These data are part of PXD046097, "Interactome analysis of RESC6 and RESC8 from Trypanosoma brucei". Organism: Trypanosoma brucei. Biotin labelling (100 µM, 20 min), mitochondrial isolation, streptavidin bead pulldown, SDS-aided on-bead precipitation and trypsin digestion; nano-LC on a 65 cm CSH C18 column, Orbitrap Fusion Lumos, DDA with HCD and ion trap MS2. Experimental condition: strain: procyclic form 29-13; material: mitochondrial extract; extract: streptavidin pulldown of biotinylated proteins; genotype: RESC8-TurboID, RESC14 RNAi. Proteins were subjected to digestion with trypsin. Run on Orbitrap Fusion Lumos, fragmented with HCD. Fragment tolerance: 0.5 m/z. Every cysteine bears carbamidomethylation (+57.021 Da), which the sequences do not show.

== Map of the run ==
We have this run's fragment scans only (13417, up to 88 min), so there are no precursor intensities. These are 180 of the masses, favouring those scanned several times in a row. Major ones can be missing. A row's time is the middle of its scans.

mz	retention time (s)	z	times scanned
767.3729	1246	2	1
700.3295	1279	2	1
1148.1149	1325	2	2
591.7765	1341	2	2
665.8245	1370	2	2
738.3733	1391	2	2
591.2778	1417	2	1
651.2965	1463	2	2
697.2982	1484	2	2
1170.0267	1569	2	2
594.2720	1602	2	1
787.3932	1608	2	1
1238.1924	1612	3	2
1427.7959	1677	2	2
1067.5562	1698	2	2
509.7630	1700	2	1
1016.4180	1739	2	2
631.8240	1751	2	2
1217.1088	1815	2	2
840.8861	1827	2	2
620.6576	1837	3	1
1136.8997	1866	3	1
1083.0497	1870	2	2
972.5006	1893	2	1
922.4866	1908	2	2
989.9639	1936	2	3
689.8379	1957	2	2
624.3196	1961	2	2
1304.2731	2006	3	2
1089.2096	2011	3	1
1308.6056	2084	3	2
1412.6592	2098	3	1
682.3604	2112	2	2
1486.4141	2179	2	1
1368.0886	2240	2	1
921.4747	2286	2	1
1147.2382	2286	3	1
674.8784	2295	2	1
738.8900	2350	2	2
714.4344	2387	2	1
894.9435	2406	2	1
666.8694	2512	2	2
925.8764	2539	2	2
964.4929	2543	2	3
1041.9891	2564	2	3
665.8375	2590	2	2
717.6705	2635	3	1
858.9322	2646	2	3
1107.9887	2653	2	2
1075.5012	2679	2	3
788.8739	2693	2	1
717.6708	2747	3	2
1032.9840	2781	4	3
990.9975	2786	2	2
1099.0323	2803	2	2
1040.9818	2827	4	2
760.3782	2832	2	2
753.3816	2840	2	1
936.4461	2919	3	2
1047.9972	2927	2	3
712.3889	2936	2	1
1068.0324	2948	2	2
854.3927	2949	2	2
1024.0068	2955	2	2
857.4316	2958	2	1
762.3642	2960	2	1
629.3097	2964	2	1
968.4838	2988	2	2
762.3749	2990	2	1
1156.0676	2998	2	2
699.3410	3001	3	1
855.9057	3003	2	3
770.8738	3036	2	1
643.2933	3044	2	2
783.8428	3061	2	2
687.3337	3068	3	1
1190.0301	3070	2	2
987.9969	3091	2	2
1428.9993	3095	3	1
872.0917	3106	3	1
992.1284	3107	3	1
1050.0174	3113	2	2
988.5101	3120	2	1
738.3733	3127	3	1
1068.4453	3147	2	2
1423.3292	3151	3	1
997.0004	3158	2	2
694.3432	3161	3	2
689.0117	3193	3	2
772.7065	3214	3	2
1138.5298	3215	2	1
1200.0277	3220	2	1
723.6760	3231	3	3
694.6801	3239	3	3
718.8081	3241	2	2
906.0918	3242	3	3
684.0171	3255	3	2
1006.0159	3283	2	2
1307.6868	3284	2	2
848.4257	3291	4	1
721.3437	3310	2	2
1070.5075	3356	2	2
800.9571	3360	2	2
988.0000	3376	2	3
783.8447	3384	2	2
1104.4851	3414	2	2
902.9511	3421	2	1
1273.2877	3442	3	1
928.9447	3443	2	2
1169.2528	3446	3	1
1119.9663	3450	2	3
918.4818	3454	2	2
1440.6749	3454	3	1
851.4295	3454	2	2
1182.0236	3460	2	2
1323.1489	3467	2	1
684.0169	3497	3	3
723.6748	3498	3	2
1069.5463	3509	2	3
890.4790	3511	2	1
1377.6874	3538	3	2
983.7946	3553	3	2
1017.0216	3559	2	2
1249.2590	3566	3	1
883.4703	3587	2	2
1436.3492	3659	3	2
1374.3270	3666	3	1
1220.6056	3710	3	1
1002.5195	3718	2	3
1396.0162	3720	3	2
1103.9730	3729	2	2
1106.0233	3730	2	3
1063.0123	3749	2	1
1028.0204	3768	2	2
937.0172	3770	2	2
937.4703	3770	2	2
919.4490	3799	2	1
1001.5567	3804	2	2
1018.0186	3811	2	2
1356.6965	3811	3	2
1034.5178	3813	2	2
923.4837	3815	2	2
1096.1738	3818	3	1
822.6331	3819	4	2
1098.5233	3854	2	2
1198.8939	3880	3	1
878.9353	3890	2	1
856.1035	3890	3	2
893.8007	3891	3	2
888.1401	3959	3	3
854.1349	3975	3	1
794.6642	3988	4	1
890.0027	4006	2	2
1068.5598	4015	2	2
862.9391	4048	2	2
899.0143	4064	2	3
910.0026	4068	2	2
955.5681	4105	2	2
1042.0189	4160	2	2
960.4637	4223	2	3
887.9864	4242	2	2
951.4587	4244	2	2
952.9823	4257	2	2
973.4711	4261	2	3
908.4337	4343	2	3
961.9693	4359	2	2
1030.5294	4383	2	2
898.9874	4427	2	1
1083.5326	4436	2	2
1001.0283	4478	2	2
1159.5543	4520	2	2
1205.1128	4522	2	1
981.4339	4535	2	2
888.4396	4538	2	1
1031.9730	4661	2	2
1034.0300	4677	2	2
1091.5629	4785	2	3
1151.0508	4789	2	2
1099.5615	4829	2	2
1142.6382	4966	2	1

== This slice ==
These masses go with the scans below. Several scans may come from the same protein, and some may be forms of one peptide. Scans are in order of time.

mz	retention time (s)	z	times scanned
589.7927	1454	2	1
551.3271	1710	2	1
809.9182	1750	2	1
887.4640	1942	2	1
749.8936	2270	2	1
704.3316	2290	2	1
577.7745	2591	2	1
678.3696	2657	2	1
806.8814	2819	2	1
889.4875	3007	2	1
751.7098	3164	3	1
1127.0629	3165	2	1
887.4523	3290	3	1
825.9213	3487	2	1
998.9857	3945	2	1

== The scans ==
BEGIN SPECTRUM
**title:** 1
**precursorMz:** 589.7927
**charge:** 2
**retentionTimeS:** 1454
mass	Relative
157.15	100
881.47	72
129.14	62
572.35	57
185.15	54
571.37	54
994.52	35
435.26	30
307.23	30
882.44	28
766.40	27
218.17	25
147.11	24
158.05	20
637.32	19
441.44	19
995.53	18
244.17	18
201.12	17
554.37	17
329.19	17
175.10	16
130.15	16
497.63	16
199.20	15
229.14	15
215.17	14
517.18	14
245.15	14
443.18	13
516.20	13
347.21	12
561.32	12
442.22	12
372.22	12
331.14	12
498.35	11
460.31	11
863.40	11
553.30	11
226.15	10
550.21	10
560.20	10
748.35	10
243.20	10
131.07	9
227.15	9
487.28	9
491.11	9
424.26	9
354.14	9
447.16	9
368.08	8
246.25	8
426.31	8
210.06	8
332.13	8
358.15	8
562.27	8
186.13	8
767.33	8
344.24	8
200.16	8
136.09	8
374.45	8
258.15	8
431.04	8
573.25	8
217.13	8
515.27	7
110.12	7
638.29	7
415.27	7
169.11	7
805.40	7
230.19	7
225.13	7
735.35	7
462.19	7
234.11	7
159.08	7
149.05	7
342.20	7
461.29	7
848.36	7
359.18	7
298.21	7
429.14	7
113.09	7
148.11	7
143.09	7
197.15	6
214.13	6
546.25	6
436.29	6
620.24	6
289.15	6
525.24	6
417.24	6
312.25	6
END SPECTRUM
Candidates:
- ALIDESDKCK	99%
Protein: Uncharacterized protein (Tb08.10K10.250, Q57YT8)
Ion assignments: {"y1-18": 129.14, "y1": 147.11, "a2": 157.15, "b2": 185.15, "y2-18": 289.15, "b3": 298.21, "y2": 307.23, "y3-18": 417.24, "y3": 435.26, "y3 isotope": 436.29, "y7^2+": 441.44, "y4": 550.21, "y9^2+": 554.37, "y5-17": 620.24, "y5": 637.32, "y5 isotope": 638.29, "y6-18": 748.35, "y6": 766.40, "y6 isotope": 767.33, "y7-18": 863.40, "y7": 881.47, "y7 isotope": 882.44, "y8": 994.52, "y8 isotope": 995.53}

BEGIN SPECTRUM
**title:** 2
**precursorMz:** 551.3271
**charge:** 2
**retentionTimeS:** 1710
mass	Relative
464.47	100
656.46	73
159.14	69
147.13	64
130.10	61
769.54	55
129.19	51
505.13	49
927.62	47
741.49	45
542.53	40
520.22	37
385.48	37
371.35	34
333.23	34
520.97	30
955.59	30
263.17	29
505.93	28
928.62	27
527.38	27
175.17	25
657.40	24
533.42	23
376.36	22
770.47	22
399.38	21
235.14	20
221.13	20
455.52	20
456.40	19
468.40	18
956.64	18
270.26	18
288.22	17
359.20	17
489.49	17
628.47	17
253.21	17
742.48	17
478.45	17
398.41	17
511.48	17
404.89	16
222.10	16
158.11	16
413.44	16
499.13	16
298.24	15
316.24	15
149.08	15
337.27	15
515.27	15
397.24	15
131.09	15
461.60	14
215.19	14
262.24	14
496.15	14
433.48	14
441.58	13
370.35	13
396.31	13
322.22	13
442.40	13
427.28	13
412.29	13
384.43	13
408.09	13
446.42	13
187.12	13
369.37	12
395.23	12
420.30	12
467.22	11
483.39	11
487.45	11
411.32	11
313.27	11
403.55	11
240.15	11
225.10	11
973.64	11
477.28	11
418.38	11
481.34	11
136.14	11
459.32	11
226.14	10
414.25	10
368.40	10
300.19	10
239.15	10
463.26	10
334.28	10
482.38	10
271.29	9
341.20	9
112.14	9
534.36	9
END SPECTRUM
Candidates:
- LRKEELWK	99%
Protein: Trichohyalin (Tb07.13M20.220, Q57YC0)
Ion assignments: {"y1-18": 129.19, "y1-17": 130.10, "y1": 147.13, "imm. W": 159.14, "b2-17": 253.21, "b2": 270.26, "y2-17": 316.24, "y2": 333.23, "a3": 370.35, "b6^2+": 385.48, "b3": 398.41, "y3": 446.42, "b4": 527.38, "parent-18^2+": 542.53, "b5": 656.46, "b5 isotope": 657.40, "b6": 769.54, "b6 isotope": 770.47, "b7": 955.59, "b7 isotope": 956.64}

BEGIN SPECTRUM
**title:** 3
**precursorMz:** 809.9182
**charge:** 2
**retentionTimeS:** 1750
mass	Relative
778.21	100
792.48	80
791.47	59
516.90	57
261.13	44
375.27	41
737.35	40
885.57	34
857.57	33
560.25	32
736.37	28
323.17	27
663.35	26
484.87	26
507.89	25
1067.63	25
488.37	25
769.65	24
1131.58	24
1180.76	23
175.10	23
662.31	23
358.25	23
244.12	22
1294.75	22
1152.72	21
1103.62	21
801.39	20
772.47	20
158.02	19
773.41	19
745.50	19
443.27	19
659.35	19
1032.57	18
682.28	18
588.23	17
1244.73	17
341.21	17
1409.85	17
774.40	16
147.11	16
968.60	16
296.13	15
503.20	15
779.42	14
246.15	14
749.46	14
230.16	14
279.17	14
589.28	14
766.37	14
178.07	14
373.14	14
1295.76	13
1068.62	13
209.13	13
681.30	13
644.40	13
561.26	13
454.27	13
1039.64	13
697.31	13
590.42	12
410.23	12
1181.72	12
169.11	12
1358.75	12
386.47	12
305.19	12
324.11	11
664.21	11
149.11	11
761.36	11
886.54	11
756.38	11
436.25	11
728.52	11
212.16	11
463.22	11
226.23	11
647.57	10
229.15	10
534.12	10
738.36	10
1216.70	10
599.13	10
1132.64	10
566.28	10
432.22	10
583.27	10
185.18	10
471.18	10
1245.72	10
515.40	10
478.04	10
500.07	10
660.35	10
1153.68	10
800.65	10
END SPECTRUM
Candidates:
- TQEREQIM[+15.9949]VLNNK	99%
Ion assignments: {"y1": 147.11, "b2-18": 212.16, "b2": 230.16, "y2": 261.13, "b3-18": 341.21, "y3-17": 358.25, "y3": 375.27, "y4": 488.37, "b4": 515.40, "b8^2+": 516.90, "b5": 644.40, "b6": 772.47, "b7": 885.57, "b7 isotope": 886.54, "b8": 1032.57, "b9": 1131.58, "b9 isotope": 1132.64, "b10": 1244.73, "b10 isotope": 1245.72, "b11": 1358.75}

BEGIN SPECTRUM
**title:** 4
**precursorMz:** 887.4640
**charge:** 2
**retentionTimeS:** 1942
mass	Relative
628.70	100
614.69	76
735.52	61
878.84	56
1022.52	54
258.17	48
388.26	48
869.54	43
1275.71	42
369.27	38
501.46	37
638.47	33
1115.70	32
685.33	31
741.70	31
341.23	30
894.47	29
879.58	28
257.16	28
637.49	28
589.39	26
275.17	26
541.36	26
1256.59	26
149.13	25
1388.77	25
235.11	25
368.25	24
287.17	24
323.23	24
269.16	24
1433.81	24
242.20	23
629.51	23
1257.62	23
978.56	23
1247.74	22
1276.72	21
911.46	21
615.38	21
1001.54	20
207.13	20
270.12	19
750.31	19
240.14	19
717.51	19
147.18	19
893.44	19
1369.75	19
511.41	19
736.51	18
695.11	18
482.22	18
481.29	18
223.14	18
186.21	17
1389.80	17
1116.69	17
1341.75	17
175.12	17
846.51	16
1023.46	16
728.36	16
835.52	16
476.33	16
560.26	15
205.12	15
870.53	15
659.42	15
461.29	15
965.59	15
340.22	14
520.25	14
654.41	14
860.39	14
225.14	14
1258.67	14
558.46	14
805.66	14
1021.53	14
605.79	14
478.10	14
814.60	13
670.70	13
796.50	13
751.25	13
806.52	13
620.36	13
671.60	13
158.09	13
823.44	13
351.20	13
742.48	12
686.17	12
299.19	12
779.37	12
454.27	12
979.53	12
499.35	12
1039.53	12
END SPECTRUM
Candidates:
- QGTVLCHDQPHLLQK	99%
Protein: Uncharacterized protein (Tb08.10K10.250, Q57YT8)
Ion assignments: {"y1": 147.18, "a2": 158.09, "b2": 186.21, "y2-17": 258.17, "b3-18": 269.16, "y2": 275.17, "b3": 287.17, "b4-18": 368.25, "b4-17": 369.27, "y3": 388.26, "b5-18": 481.29, "b5": 499.35, "y4": 501.46, "y9^2+": 558.46, "y5": 638.47, "b6": 659.42, "y11^2+": 695.11, "y6-18": 717.51, "y6": 735.52, "y6 isotope": 736.51, "b7-17": 779.37, "b7": 796.50, "y7-17": 846.51, "parent-18^2+": 878.84, "b8-18": 893.44, "b8-17": 894.47, "b8": 911.46, "y8": 978.56, "y8 isotope": 979.53, "b9-18": 1021.53, "b9-17": 1022.52, "b9-17 isotope": 1023.46, "b9": 1039.53, "y9": 1115.70, "y9 isotope": 1116.69, "b11-17": 1256.59, "b11-17 isotope": 1257.62, "y10": 1275.71, "y10 isotope": 1276.72, "y11": 1388.77, "y11 isotope": 1389.80}

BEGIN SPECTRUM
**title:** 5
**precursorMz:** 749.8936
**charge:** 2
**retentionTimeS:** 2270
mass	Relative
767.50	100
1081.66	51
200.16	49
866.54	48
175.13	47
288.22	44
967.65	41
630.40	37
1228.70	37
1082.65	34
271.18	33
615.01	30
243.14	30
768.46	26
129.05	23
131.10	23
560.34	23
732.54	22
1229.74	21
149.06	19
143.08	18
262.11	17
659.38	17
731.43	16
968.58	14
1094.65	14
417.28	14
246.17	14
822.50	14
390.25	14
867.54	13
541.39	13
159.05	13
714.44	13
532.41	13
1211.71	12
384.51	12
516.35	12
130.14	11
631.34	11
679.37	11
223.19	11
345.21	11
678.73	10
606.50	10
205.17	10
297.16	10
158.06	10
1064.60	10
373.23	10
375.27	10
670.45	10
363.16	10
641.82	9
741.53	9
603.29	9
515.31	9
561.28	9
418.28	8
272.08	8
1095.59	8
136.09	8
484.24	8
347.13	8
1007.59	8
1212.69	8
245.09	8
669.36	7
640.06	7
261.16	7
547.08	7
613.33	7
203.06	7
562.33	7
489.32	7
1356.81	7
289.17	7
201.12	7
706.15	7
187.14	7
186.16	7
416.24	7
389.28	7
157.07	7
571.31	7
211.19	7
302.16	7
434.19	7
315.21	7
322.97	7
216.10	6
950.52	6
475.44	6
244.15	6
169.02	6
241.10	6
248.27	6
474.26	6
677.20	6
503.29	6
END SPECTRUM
Candidates:
- AAGAFNTVHNVELR	99%
Protein: Uncharacterized protein (Tb08.10K10.250, Q57YT8)
Ion assignments: {"b2": 143.08, "y1-18": 157.07, "y1": 175.13, "b3": 200.16, "a4": 243.14, "b4": 271.18, "y2": 288.22, "a5": 390.25, "y3": 417.28, "b5": 418.28, "b6-17": 515.31, "y4": 516.35, "b6 or y9-18^2+": 532.41, "y9^2+": 541.39, "y5-17": 613.33, "y10^2+": 615.01, "y5": 630.40, "y5 isotope": 631.34, "b8-18 or y13^2+": 714.44, "b8": 732.54, "y6": 767.50, "y6 isotope": 768.46, "y7": 866.54, "y7 isotope": 867.54, "y8-17": 950.52, "y8": 967.65, "y8 isotope": 968.58, "b11-18 or y9-17": 1064.60, "y9": 1081.66, "b12 or y10-17": 1211.71, "y10": 1228.70, "y10 isotope": 1229.74, "y12": 1356.81}

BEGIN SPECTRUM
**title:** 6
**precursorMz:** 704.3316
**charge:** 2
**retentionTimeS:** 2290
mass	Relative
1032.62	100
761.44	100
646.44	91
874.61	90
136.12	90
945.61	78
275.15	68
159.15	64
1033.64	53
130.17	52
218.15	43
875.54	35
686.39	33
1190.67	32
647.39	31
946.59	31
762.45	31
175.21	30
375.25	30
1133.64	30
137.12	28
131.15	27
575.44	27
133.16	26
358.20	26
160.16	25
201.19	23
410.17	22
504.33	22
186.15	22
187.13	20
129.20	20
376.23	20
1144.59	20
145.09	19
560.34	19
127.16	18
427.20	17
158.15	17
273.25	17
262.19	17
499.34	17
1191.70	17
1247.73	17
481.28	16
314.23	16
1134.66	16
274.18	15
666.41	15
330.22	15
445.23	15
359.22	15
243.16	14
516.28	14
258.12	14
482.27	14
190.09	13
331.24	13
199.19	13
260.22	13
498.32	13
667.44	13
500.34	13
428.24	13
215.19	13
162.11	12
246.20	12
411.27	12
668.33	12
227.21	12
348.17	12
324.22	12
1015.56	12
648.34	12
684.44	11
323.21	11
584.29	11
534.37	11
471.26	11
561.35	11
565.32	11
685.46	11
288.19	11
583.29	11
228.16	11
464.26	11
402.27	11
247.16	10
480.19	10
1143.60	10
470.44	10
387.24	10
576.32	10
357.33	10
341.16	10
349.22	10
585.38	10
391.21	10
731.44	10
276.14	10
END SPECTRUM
Candidates:
- CGGTSALDAAELSR	99%
Protein: Uncharacterized protein (Tb08.10K10.250, Q57YT8)
Ion assignments: {"a1": 133.16, "y1-17": 158.15, "y1": 175.21, "a2": 190.09, "b2": 218.15, "y2": 262.19, "b3": 275.15, "a4": 348.17, "y3-18": 357.33, "b4-18": 358.20, "y3": 375.25, "b4": 376.23, "b5-18": 445.23, "y4": 504.33, "b6-18": 516.28, "b6": 534.37, "y5": 575.44, "y5 isotope": 576.32, "y6": 646.44, "y7": 761.44, "y8": 874.61, "y8 isotope": 875.54, "y9": 945.61, "y9 isotope": 946.59, "y10-17 or b11-18": 1015.56, "y10": 1032.62, "y10 isotope": 1033.64, "y11": 1133.64, "y11 isotope": 1134.66, "y12": 1190.67, "y12 isotope": 1191.70, "y13": 1247.73}

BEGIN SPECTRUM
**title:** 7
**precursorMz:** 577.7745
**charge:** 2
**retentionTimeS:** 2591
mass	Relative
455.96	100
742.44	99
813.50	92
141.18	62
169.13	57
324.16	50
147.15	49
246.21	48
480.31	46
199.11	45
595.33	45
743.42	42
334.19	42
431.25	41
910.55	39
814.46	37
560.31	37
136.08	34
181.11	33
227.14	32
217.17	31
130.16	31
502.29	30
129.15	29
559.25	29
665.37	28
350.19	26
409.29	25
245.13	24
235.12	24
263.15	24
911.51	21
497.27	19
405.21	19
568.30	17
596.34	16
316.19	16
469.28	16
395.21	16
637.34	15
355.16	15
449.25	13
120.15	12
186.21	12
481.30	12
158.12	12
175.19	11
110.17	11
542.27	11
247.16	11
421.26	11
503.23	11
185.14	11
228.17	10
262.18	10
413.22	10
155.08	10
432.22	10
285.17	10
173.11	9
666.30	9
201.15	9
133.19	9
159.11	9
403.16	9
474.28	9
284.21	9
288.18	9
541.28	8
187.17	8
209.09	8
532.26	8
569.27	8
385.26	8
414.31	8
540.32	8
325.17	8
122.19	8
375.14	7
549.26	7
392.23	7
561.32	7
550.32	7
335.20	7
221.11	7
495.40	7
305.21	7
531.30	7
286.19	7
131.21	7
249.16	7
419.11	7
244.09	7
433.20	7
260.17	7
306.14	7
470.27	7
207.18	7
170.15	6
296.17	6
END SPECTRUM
Candidates:
- EDPAFDAYVK	99%
Protein: Trichohyalin (Tb07.13M20.220, Q57YC0)
Ion assignments: {"imm. F": 120.15, "y1-18": 129.15, "imm. Y": 136.08, "y1": 147.15, "a2": 217.17, "b2-18": 227.14, "b2": 245.13, "y2": 246.21, "b3-18": 324.16, "a4": 385.26, "y3-17": 392.23, "b4-18": 395.21, "y3": 409.29, "b4": 413.22, "y8^2+": 455.96, "y4": 480.31, "y4 isotope": 481.30, "a5": 532.26, "b5-18": 542.27, "b5": 560.31, "b5 isotope": 561.32, "y5": 595.33, "y5 isotope": 596.34, "y6": 742.44, "y6 isotope": 743.42, "y7": 813.50, "y7 isotope": 814.46, "y8": 910.55, "y8 isotope": 911.51}

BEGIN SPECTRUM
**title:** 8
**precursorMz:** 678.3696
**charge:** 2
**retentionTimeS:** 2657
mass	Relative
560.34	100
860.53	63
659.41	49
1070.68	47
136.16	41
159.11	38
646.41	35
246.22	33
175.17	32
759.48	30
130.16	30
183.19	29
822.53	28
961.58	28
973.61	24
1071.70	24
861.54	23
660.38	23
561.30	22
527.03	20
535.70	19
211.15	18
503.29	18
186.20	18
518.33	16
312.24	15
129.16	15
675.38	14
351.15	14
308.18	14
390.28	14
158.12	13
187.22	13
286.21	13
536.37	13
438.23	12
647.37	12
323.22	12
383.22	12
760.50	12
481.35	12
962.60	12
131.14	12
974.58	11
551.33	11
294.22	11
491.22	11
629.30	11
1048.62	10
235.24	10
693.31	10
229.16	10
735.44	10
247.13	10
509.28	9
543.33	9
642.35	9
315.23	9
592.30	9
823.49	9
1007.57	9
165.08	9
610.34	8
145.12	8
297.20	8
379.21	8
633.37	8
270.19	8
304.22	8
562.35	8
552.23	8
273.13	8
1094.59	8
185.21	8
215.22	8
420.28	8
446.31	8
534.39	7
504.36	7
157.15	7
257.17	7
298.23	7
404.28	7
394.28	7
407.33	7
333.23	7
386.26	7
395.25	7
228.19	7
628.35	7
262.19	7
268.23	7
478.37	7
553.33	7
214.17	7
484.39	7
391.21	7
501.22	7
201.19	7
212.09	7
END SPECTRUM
Candidates:
- GDLPLTIQQGASR	99%
Protein: Uncharacterized protein (Tb09.211.1470, Q38E08)
Ion assignments: {"a2": 145.12, "y1-18": 157.15, "y1-17": 158.12, "y1": 175.17, "y2": 262.19, "b3-18": 268.23, "b3": 286.21, "y3": 333.23, "b4": 383.22, "y4": 390.28, "b5-18": 478.37, "y5-17": 501.22, "y5": 518.33, "y6-18": 628.35, "y6": 646.41, "y6 isotope": 647.37, "y7": 759.48, "y7 isotope": 760.50, "y8": 860.53, "y8 isotope": 861.54, "y9": 973.61, "y9 isotope": 974.58, "y10": 1070.68, "y10 isotope": 1071.70, "b11": 1094.59}

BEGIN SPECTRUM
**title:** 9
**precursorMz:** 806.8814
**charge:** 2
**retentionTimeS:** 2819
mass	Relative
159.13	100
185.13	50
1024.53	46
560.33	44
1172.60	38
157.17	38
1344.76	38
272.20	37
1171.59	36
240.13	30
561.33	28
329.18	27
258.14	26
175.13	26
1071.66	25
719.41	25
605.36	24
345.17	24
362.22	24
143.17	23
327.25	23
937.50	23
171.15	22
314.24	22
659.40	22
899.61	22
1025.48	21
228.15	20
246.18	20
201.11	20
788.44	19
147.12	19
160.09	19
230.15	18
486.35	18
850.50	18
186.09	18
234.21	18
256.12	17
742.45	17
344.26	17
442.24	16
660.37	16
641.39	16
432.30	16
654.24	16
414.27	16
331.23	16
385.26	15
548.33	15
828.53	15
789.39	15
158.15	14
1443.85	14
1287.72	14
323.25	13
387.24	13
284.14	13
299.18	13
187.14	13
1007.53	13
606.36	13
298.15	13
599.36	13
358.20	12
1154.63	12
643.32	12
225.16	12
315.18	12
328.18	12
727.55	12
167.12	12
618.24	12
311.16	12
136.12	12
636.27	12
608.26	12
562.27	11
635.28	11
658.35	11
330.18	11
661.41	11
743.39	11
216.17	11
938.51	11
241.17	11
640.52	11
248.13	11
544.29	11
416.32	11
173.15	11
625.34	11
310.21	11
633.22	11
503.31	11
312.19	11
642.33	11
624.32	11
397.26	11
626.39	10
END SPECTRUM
Candidates:
- LAEQFSSMNGWQSK	99%
Protein: Trichohyalin (Tb07.13M20.220, Q57YC0)
Ion assignments: {"y1": 147.12, "a2": 157.17, "imm. W": 159.13, "b2-18": 167.12, "b2": 185.13, "y2-18": 216.17, "y2": 234.21, "b3": 314.24, "y3-18": 344.26, "y3": 362.22, "a4": 414.27, "b4": 442.24, "y4": 548.33, "y5": 605.36, "b6-18": 658.35, "b6-17": 659.40, "y6": 719.41, "y7": 850.50, "y8": 937.50, "y8 isotope": 938.51, "y9-17": 1007.53, "y9": 1024.53, "y9 isotope": 1025.48, "y10": 1171.59}

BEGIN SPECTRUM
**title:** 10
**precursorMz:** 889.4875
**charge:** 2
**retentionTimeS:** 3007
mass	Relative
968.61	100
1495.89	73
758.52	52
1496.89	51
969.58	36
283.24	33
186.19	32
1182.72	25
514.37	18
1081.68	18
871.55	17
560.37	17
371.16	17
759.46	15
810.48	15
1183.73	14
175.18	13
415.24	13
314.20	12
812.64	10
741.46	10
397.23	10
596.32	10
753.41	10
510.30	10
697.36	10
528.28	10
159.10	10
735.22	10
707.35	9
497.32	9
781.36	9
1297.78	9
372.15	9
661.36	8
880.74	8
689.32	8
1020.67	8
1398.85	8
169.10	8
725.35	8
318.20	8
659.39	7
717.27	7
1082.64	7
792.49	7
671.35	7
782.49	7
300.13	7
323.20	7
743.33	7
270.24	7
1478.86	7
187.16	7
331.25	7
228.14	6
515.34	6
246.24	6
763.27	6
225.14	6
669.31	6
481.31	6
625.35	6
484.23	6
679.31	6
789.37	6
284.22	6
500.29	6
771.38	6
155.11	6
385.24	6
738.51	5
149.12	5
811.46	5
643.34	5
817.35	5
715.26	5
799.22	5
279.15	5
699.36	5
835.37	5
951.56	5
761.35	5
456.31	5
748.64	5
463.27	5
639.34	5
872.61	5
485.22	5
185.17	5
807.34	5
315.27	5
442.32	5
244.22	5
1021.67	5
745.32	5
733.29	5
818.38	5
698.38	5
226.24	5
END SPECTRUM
Candidates:
- PGKPTDTLPIPFPNQR	99%
Protein: Cytochrome c1, heme protein, mitochondrial (Tb08.26N11.340, D6XKS6)
Ion assignments: {"b2": 155.11, "y1": 175.18, "b3": 283.24, "b5-18": 463.27, "b5": 481.31, "y4-17": 497.32, "y4": 514.37, "y4 isotope": 515.34, "b6": 596.32, "y5-18": 643.34, "y5": 661.36, "b7-18": 679.31, "b7": 697.36, "b7 isotope": 698.38, "y6-17": 741.46, "y13^2+": 748.64, "y6": 758.52, "y6 isotope": 759.46, "b8-18": 792.49, "b8": 810.48, "b8 isotope": 811.46, "y14^2+": 812.64, "y7": 871.55, "y7 isotope": 872.61, "parent-18^2+": 880.74, "y8-17": 951.56, "y8": 968.61, "y8 isotope": 969.58, "b10": 1020.67, "b10 isotope": 1021.67, "y9": 1081.68, "y9 isotope": 1082.64, "y10": 1182.72, "y10 isotope": 1183.73, "y11": 1297.78, "y12": 1398.85, "y13-17": 1478.86, "y13": 1495.89, "y13 isotope": 1496.89}

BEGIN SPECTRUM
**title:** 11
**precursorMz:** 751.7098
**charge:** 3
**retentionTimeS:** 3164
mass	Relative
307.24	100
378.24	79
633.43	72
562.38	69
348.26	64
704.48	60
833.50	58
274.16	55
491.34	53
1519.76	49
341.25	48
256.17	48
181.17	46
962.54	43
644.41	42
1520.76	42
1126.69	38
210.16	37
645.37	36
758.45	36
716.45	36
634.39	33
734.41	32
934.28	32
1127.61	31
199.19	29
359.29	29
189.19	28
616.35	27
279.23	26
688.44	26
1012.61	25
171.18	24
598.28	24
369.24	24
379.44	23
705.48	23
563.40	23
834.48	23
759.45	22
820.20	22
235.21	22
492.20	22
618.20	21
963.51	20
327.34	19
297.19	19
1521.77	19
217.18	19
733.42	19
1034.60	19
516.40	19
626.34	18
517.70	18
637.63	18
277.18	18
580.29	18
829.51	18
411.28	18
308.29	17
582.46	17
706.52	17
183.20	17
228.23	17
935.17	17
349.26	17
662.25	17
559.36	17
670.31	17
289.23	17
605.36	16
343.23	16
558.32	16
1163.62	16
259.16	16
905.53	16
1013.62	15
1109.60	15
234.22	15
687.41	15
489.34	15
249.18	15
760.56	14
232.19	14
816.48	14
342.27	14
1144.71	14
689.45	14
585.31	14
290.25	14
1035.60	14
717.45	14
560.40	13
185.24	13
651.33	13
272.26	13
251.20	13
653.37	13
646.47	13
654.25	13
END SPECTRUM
Candidates:
- ESGLPLHPAQNFEEAAALACK	99%
Protein: Succinate--CoA ligase [ADP-forming] subunit beta, mitochondrial (Tb10.6k15.3250, Q38AM2)
Ion assignments: {"a2": 189.19, "b2": 217.18, "b3-18": 256.17, "b3": 274.16, "y2-18": 289.23, "y2": 307.24, "a4": 359.29, "b4-18": 369.24, "y3": 378.24, "y3 isotope": 379.44, "y4": 491.34, "y4 isotope": 492.20, "y5": 562.38, "y5 isotope": 563.40, "y6-17": 616.35, "y6": 633.43, "y6 isotope": 634.39, "y7-17": 687.41, "y7": 704.48, "y7 isotope": 705.48, "b7-18": 716.45, "b7-18 isotope": 717.45, "b7": 734.41, "y8-17": 816.48, "y8": 833.50, "y8 isotope": 834.48, "y17^2+": 934.28, "y9": 962.54, "y9 isotope": 963.51, "b10-18": 1012.61, "b10-18 isotope": 1013.62, "y10": 1109.60, "b11": 1144.71, "y14": 1519.76, "y14 isotope": 1520.76}

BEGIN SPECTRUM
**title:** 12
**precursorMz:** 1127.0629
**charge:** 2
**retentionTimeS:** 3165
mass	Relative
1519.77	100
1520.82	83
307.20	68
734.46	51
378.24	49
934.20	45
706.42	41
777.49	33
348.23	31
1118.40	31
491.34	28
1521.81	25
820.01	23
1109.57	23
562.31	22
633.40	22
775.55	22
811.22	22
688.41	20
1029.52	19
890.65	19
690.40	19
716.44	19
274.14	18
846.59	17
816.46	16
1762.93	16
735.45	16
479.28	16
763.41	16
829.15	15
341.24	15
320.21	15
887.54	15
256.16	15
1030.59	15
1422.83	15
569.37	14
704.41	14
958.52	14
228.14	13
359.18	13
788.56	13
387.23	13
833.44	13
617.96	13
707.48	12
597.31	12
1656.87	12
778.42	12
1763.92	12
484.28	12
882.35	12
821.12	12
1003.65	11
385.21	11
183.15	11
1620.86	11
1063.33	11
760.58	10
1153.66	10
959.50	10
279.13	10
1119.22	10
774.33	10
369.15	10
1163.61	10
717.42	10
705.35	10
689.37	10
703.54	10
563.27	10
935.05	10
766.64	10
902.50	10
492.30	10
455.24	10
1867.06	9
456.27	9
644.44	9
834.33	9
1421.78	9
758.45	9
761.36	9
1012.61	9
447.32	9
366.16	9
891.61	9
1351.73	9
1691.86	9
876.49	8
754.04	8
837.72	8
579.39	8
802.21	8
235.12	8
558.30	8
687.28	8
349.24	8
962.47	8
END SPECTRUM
The same neutral mass as scan 11, at another charge and at about the same time. Recurring here: scan 11's y5, y6, y7, y8, y9, y10, y14 and y17^2+.
Candidates:
- ESGLPLHPAQNFEEAAALACK	99%
Protein: Succinate--CoA ligase [ADP-forming] subunit beta, mitochondrial (Tb10.6k15.3250, Q38AM2)
Ion assignments: {"b3-18": 256.16, "b3": 274.14, "y2": 307.20, "a4": 359.18, "b4-18": 369.15, "y3": 378.24, "b4": 387.23, "b5": 484.28, "y4": 491.34, "y4 isotope": 492.30, "y5": 562.31, "y5 isotope": 563.27, "a6": 569.37, "b6-18": 579.39, "b6": 597.31, "y6": 633.40, "y7": 704.41, "a7": 706.42, "b7-18": 716.44, "b7-18 isotope": 717.42, "b7": 734.46, "b7 isotope": 735.45, "y14^2+": 760.58, "y8-17": 816.46, "y15^2+": 829.15, "y8": 833.44, "y8 isotope": 834.33, "b9": 902.50, "y17^2+": 934.20, "y9": 962.47, "b10-18": 1012.61, "y10": 1109.57, "parent-18^2+": 1118.40, "y12": 1351.73, "y13": 1422.83, "y14": 1519.77, "y14 isotope": 1520.82, "b15": 1620.86, "y15": 1656.87, "b16": 1691.86, "b17": 1762.93, "b17 isotope": 1763.92, "y17": 1867.06}

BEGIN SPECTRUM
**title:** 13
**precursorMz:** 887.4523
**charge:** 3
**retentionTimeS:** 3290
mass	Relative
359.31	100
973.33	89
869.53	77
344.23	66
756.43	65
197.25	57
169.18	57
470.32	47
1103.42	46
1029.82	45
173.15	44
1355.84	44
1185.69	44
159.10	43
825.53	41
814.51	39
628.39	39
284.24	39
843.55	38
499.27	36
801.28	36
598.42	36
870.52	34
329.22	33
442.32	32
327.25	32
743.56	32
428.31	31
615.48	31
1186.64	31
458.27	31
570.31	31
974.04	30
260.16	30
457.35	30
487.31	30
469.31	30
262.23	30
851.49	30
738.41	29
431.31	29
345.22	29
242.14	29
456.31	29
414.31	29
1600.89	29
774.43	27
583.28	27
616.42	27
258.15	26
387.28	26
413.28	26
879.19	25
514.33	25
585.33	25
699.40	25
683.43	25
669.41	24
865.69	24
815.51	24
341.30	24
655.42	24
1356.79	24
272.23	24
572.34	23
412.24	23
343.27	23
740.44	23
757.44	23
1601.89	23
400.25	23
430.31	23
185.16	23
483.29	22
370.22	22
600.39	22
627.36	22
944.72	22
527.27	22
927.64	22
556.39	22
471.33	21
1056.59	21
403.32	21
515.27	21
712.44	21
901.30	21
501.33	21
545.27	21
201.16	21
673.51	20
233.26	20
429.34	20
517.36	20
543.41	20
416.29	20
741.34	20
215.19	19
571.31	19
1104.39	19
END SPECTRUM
Candidates:
- TASPVFIGSAEGGMGIEELAQKQPDK	99%
Protein: Succinate--CoA ligase [ADP-forming] subunit beta, mitochondrial (Tb10.6k15.3250, Q38AM2)
Ion assignments: {"b2": 173.15, "b3-18": 242.14, "b3": 260.16, "y2": 262.23, "y3": 359.31, "b5": 456.31, "y4-18": 469.31, "y4-17": 470.32, "y4": 487.31, "b6-18": 585.33, "y5-17": 598.42, "y5": 615.48, "b16^2+": 738.41, "y6": 743.56, "y15^2+ or y23^3+": 801.28, "y7": 814.51, "y7 isotope": 815.51, "y16^2+": 865.69, "y17^2+": 901.30, "y8": 927.64, "y18^2+": 944.72, "y19^2+": 973.33, "y20^2+": 1029.82, "y9": 1056.59, "y21^2+": 1103.42, "y10": 1185.69, "y10 isotope": 1186.64, "y12": 1355.84, "y12 isotope": 1356.79, "y15": 1600.89, "y15 isotope": 1601.89}

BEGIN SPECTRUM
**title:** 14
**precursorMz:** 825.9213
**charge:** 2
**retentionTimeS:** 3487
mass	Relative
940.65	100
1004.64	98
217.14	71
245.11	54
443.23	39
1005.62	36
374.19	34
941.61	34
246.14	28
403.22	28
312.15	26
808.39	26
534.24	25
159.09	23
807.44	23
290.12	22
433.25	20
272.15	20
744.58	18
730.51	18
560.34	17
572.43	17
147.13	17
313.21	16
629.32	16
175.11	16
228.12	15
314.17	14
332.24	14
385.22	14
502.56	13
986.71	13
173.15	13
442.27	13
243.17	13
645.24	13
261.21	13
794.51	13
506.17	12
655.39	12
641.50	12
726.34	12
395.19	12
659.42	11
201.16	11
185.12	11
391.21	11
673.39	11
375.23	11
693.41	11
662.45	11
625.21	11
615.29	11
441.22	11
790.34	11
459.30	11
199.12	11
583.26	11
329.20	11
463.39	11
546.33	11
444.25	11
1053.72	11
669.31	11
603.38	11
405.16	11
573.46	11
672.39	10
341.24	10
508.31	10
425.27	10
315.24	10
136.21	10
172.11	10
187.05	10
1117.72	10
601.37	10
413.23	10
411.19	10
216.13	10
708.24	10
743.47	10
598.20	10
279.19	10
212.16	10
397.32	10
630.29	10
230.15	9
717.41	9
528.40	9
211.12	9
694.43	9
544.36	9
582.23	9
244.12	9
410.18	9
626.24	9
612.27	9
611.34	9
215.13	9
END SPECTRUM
Candidates:
- MLECIPLTM[+15.9949]LTAGGK	99%
Protein: Uncharacterized protein (Tb08.10K10.250, Q57YT8)
Ion assignments: {"y1": 147.13, "a2": 217.14, "y3-18": 243.17, "b2": 245.11, "y3": 261.21, "y4": 332.24, "b3": 374.19, "b3 isotope": 375.23, "y5": 433.25, "b4": 534.24, "y6": 546.33, "b5-18": 629.32, "y7": 693.41, "b6-18": 726.34, "y8": 794.51, "y10": 1004.64, "y10 isotope": 1005.62, "y11": 1117.72}

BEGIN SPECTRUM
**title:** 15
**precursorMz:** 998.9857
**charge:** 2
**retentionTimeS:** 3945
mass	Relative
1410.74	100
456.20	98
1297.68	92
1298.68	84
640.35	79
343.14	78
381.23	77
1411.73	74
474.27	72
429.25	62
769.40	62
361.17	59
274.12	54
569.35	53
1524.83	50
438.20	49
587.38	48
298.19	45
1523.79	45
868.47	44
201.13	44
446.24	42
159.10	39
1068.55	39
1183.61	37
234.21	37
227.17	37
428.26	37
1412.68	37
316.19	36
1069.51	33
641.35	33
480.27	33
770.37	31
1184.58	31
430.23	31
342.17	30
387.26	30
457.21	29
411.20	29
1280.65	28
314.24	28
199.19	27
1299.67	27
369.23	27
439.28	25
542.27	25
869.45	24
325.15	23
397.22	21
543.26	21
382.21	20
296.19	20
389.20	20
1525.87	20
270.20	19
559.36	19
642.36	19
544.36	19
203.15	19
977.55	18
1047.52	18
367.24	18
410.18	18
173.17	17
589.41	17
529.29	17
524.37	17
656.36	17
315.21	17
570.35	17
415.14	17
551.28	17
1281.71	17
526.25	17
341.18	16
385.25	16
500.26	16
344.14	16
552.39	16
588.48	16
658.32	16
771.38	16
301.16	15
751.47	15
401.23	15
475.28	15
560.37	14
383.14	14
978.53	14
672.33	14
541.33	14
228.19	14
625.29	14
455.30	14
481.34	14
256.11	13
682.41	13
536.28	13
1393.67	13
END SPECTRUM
Candidates:
- SADSLLLNDAEVECVFSK	99%
Protein: Uncharacterized protein (Tb08.10K10.250, Q57YT8)
Ion assignments: {"b2": 159.10, "y2": 234.21, "b3-18": 256.11, "b3": 274.12, "b4-18": 343.14, "b4": 361.17, "y3": 381.23, "y3 isotope": 382.21, "a5": 446.24, "b5-18": 456.20, "b5-18 isotope": 457.21, "b5": 474.27, "b5 isotope": 475.28, "y4": 480.27, "y4 isotope": 481.34, "a6": 559.36, "b6-18": 569.35, "b6-18 isotope": 570.35, "b6": 587.38, "b6 isotope": 588.48, "y5": 640.35, "y5 isotope": 641.35, "b7-18": 682.41, "y6": 769.40, "y6 isotope": 770.37, "y7": 868.47, "y7 isotope": 869.45, "y9": 1068.55, "y10": 1183.61, "y10 isotope": 1184.58, "y11": 1297.68, "y11 isotope": 1298.68, "y12-17": 1393.67, "y12": 1410.74, "y12 isotope": 1411.73, "y13": 1523.79, "y13 isotope": 1524.83}

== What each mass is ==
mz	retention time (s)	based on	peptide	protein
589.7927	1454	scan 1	ALIDESDKCK	Tb08.10K10.250
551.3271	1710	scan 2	LRKEELWK	Tb07.13M20.220
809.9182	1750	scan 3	TQEREQIM[+15.9949]VLNNK	-
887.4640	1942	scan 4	QGTVLCHDQPHLLQK	Tb08.10K10.250
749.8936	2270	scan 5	AAGAFNTVHNVELR	Tb08.10K10.250
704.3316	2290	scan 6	CGGTSALDAAELSR	Tb08.10K10.250
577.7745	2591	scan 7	EDPAFDAYVK	Tb07.13M20.220
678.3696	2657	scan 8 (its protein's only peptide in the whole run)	GDLPLTIQQGASR	Uncharacterized protein (Q38E08) (rests on one peptide)
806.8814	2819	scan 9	LAEQFSSMNGWQSK	Tb07.13M20.220
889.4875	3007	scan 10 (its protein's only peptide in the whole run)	PGKPTDTLPIPFPNQR	Tb08.26N11.340 (rests on one peptide)
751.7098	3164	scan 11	ESGLPLHPAQNFEEAAALACK	Succinate--CoA ligase [ADP-forming] subunit beta, mitochondrial (Q38AM2)
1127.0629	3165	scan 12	ESGLPLHPAQNFEEAAALACK	Succinate--CoA ligase [ADP-forming] subunit beta, mitochondrial (Q38AM2)
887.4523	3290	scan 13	TASPVFIGSAEGGMGIEELAQKQPDK	Succinate--CoA ligase [ADP-forming] subunit beta, mitochondrial (Q38AM2)
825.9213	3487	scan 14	MLECIPLTM[+15.9949]LTAGGK	Tb08.10K10.250
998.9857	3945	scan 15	SADSLLLNDAEVECVFSK	Tb08.10K10.250

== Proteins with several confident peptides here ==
- Scans 1, 4, 5, 6, 14 and 15: 6 peptides of Uncharacterized protein (Tb08.10K10.250, Q57YT8). These scans cover residues 49-62, 449-466, 604-618, 708-722, 743-752 and 788-801 of its 1007 residues.
- Scans 2, 7 and 9: 3 peptides of Trichohyalin (Tb07.13M20.220, Q57YC0). These scans cover residues 21-44 and 441-448 of its 608 residues.
- Scans 11, 12 and 13: 2 peptides of Succinate--CoA ligase [ADP-forming] subunit beta, mitochondrial (Tb10.6k15.3250, Q38AM2). These scans cover residues 234-259 and 483-503 of its 506 residues.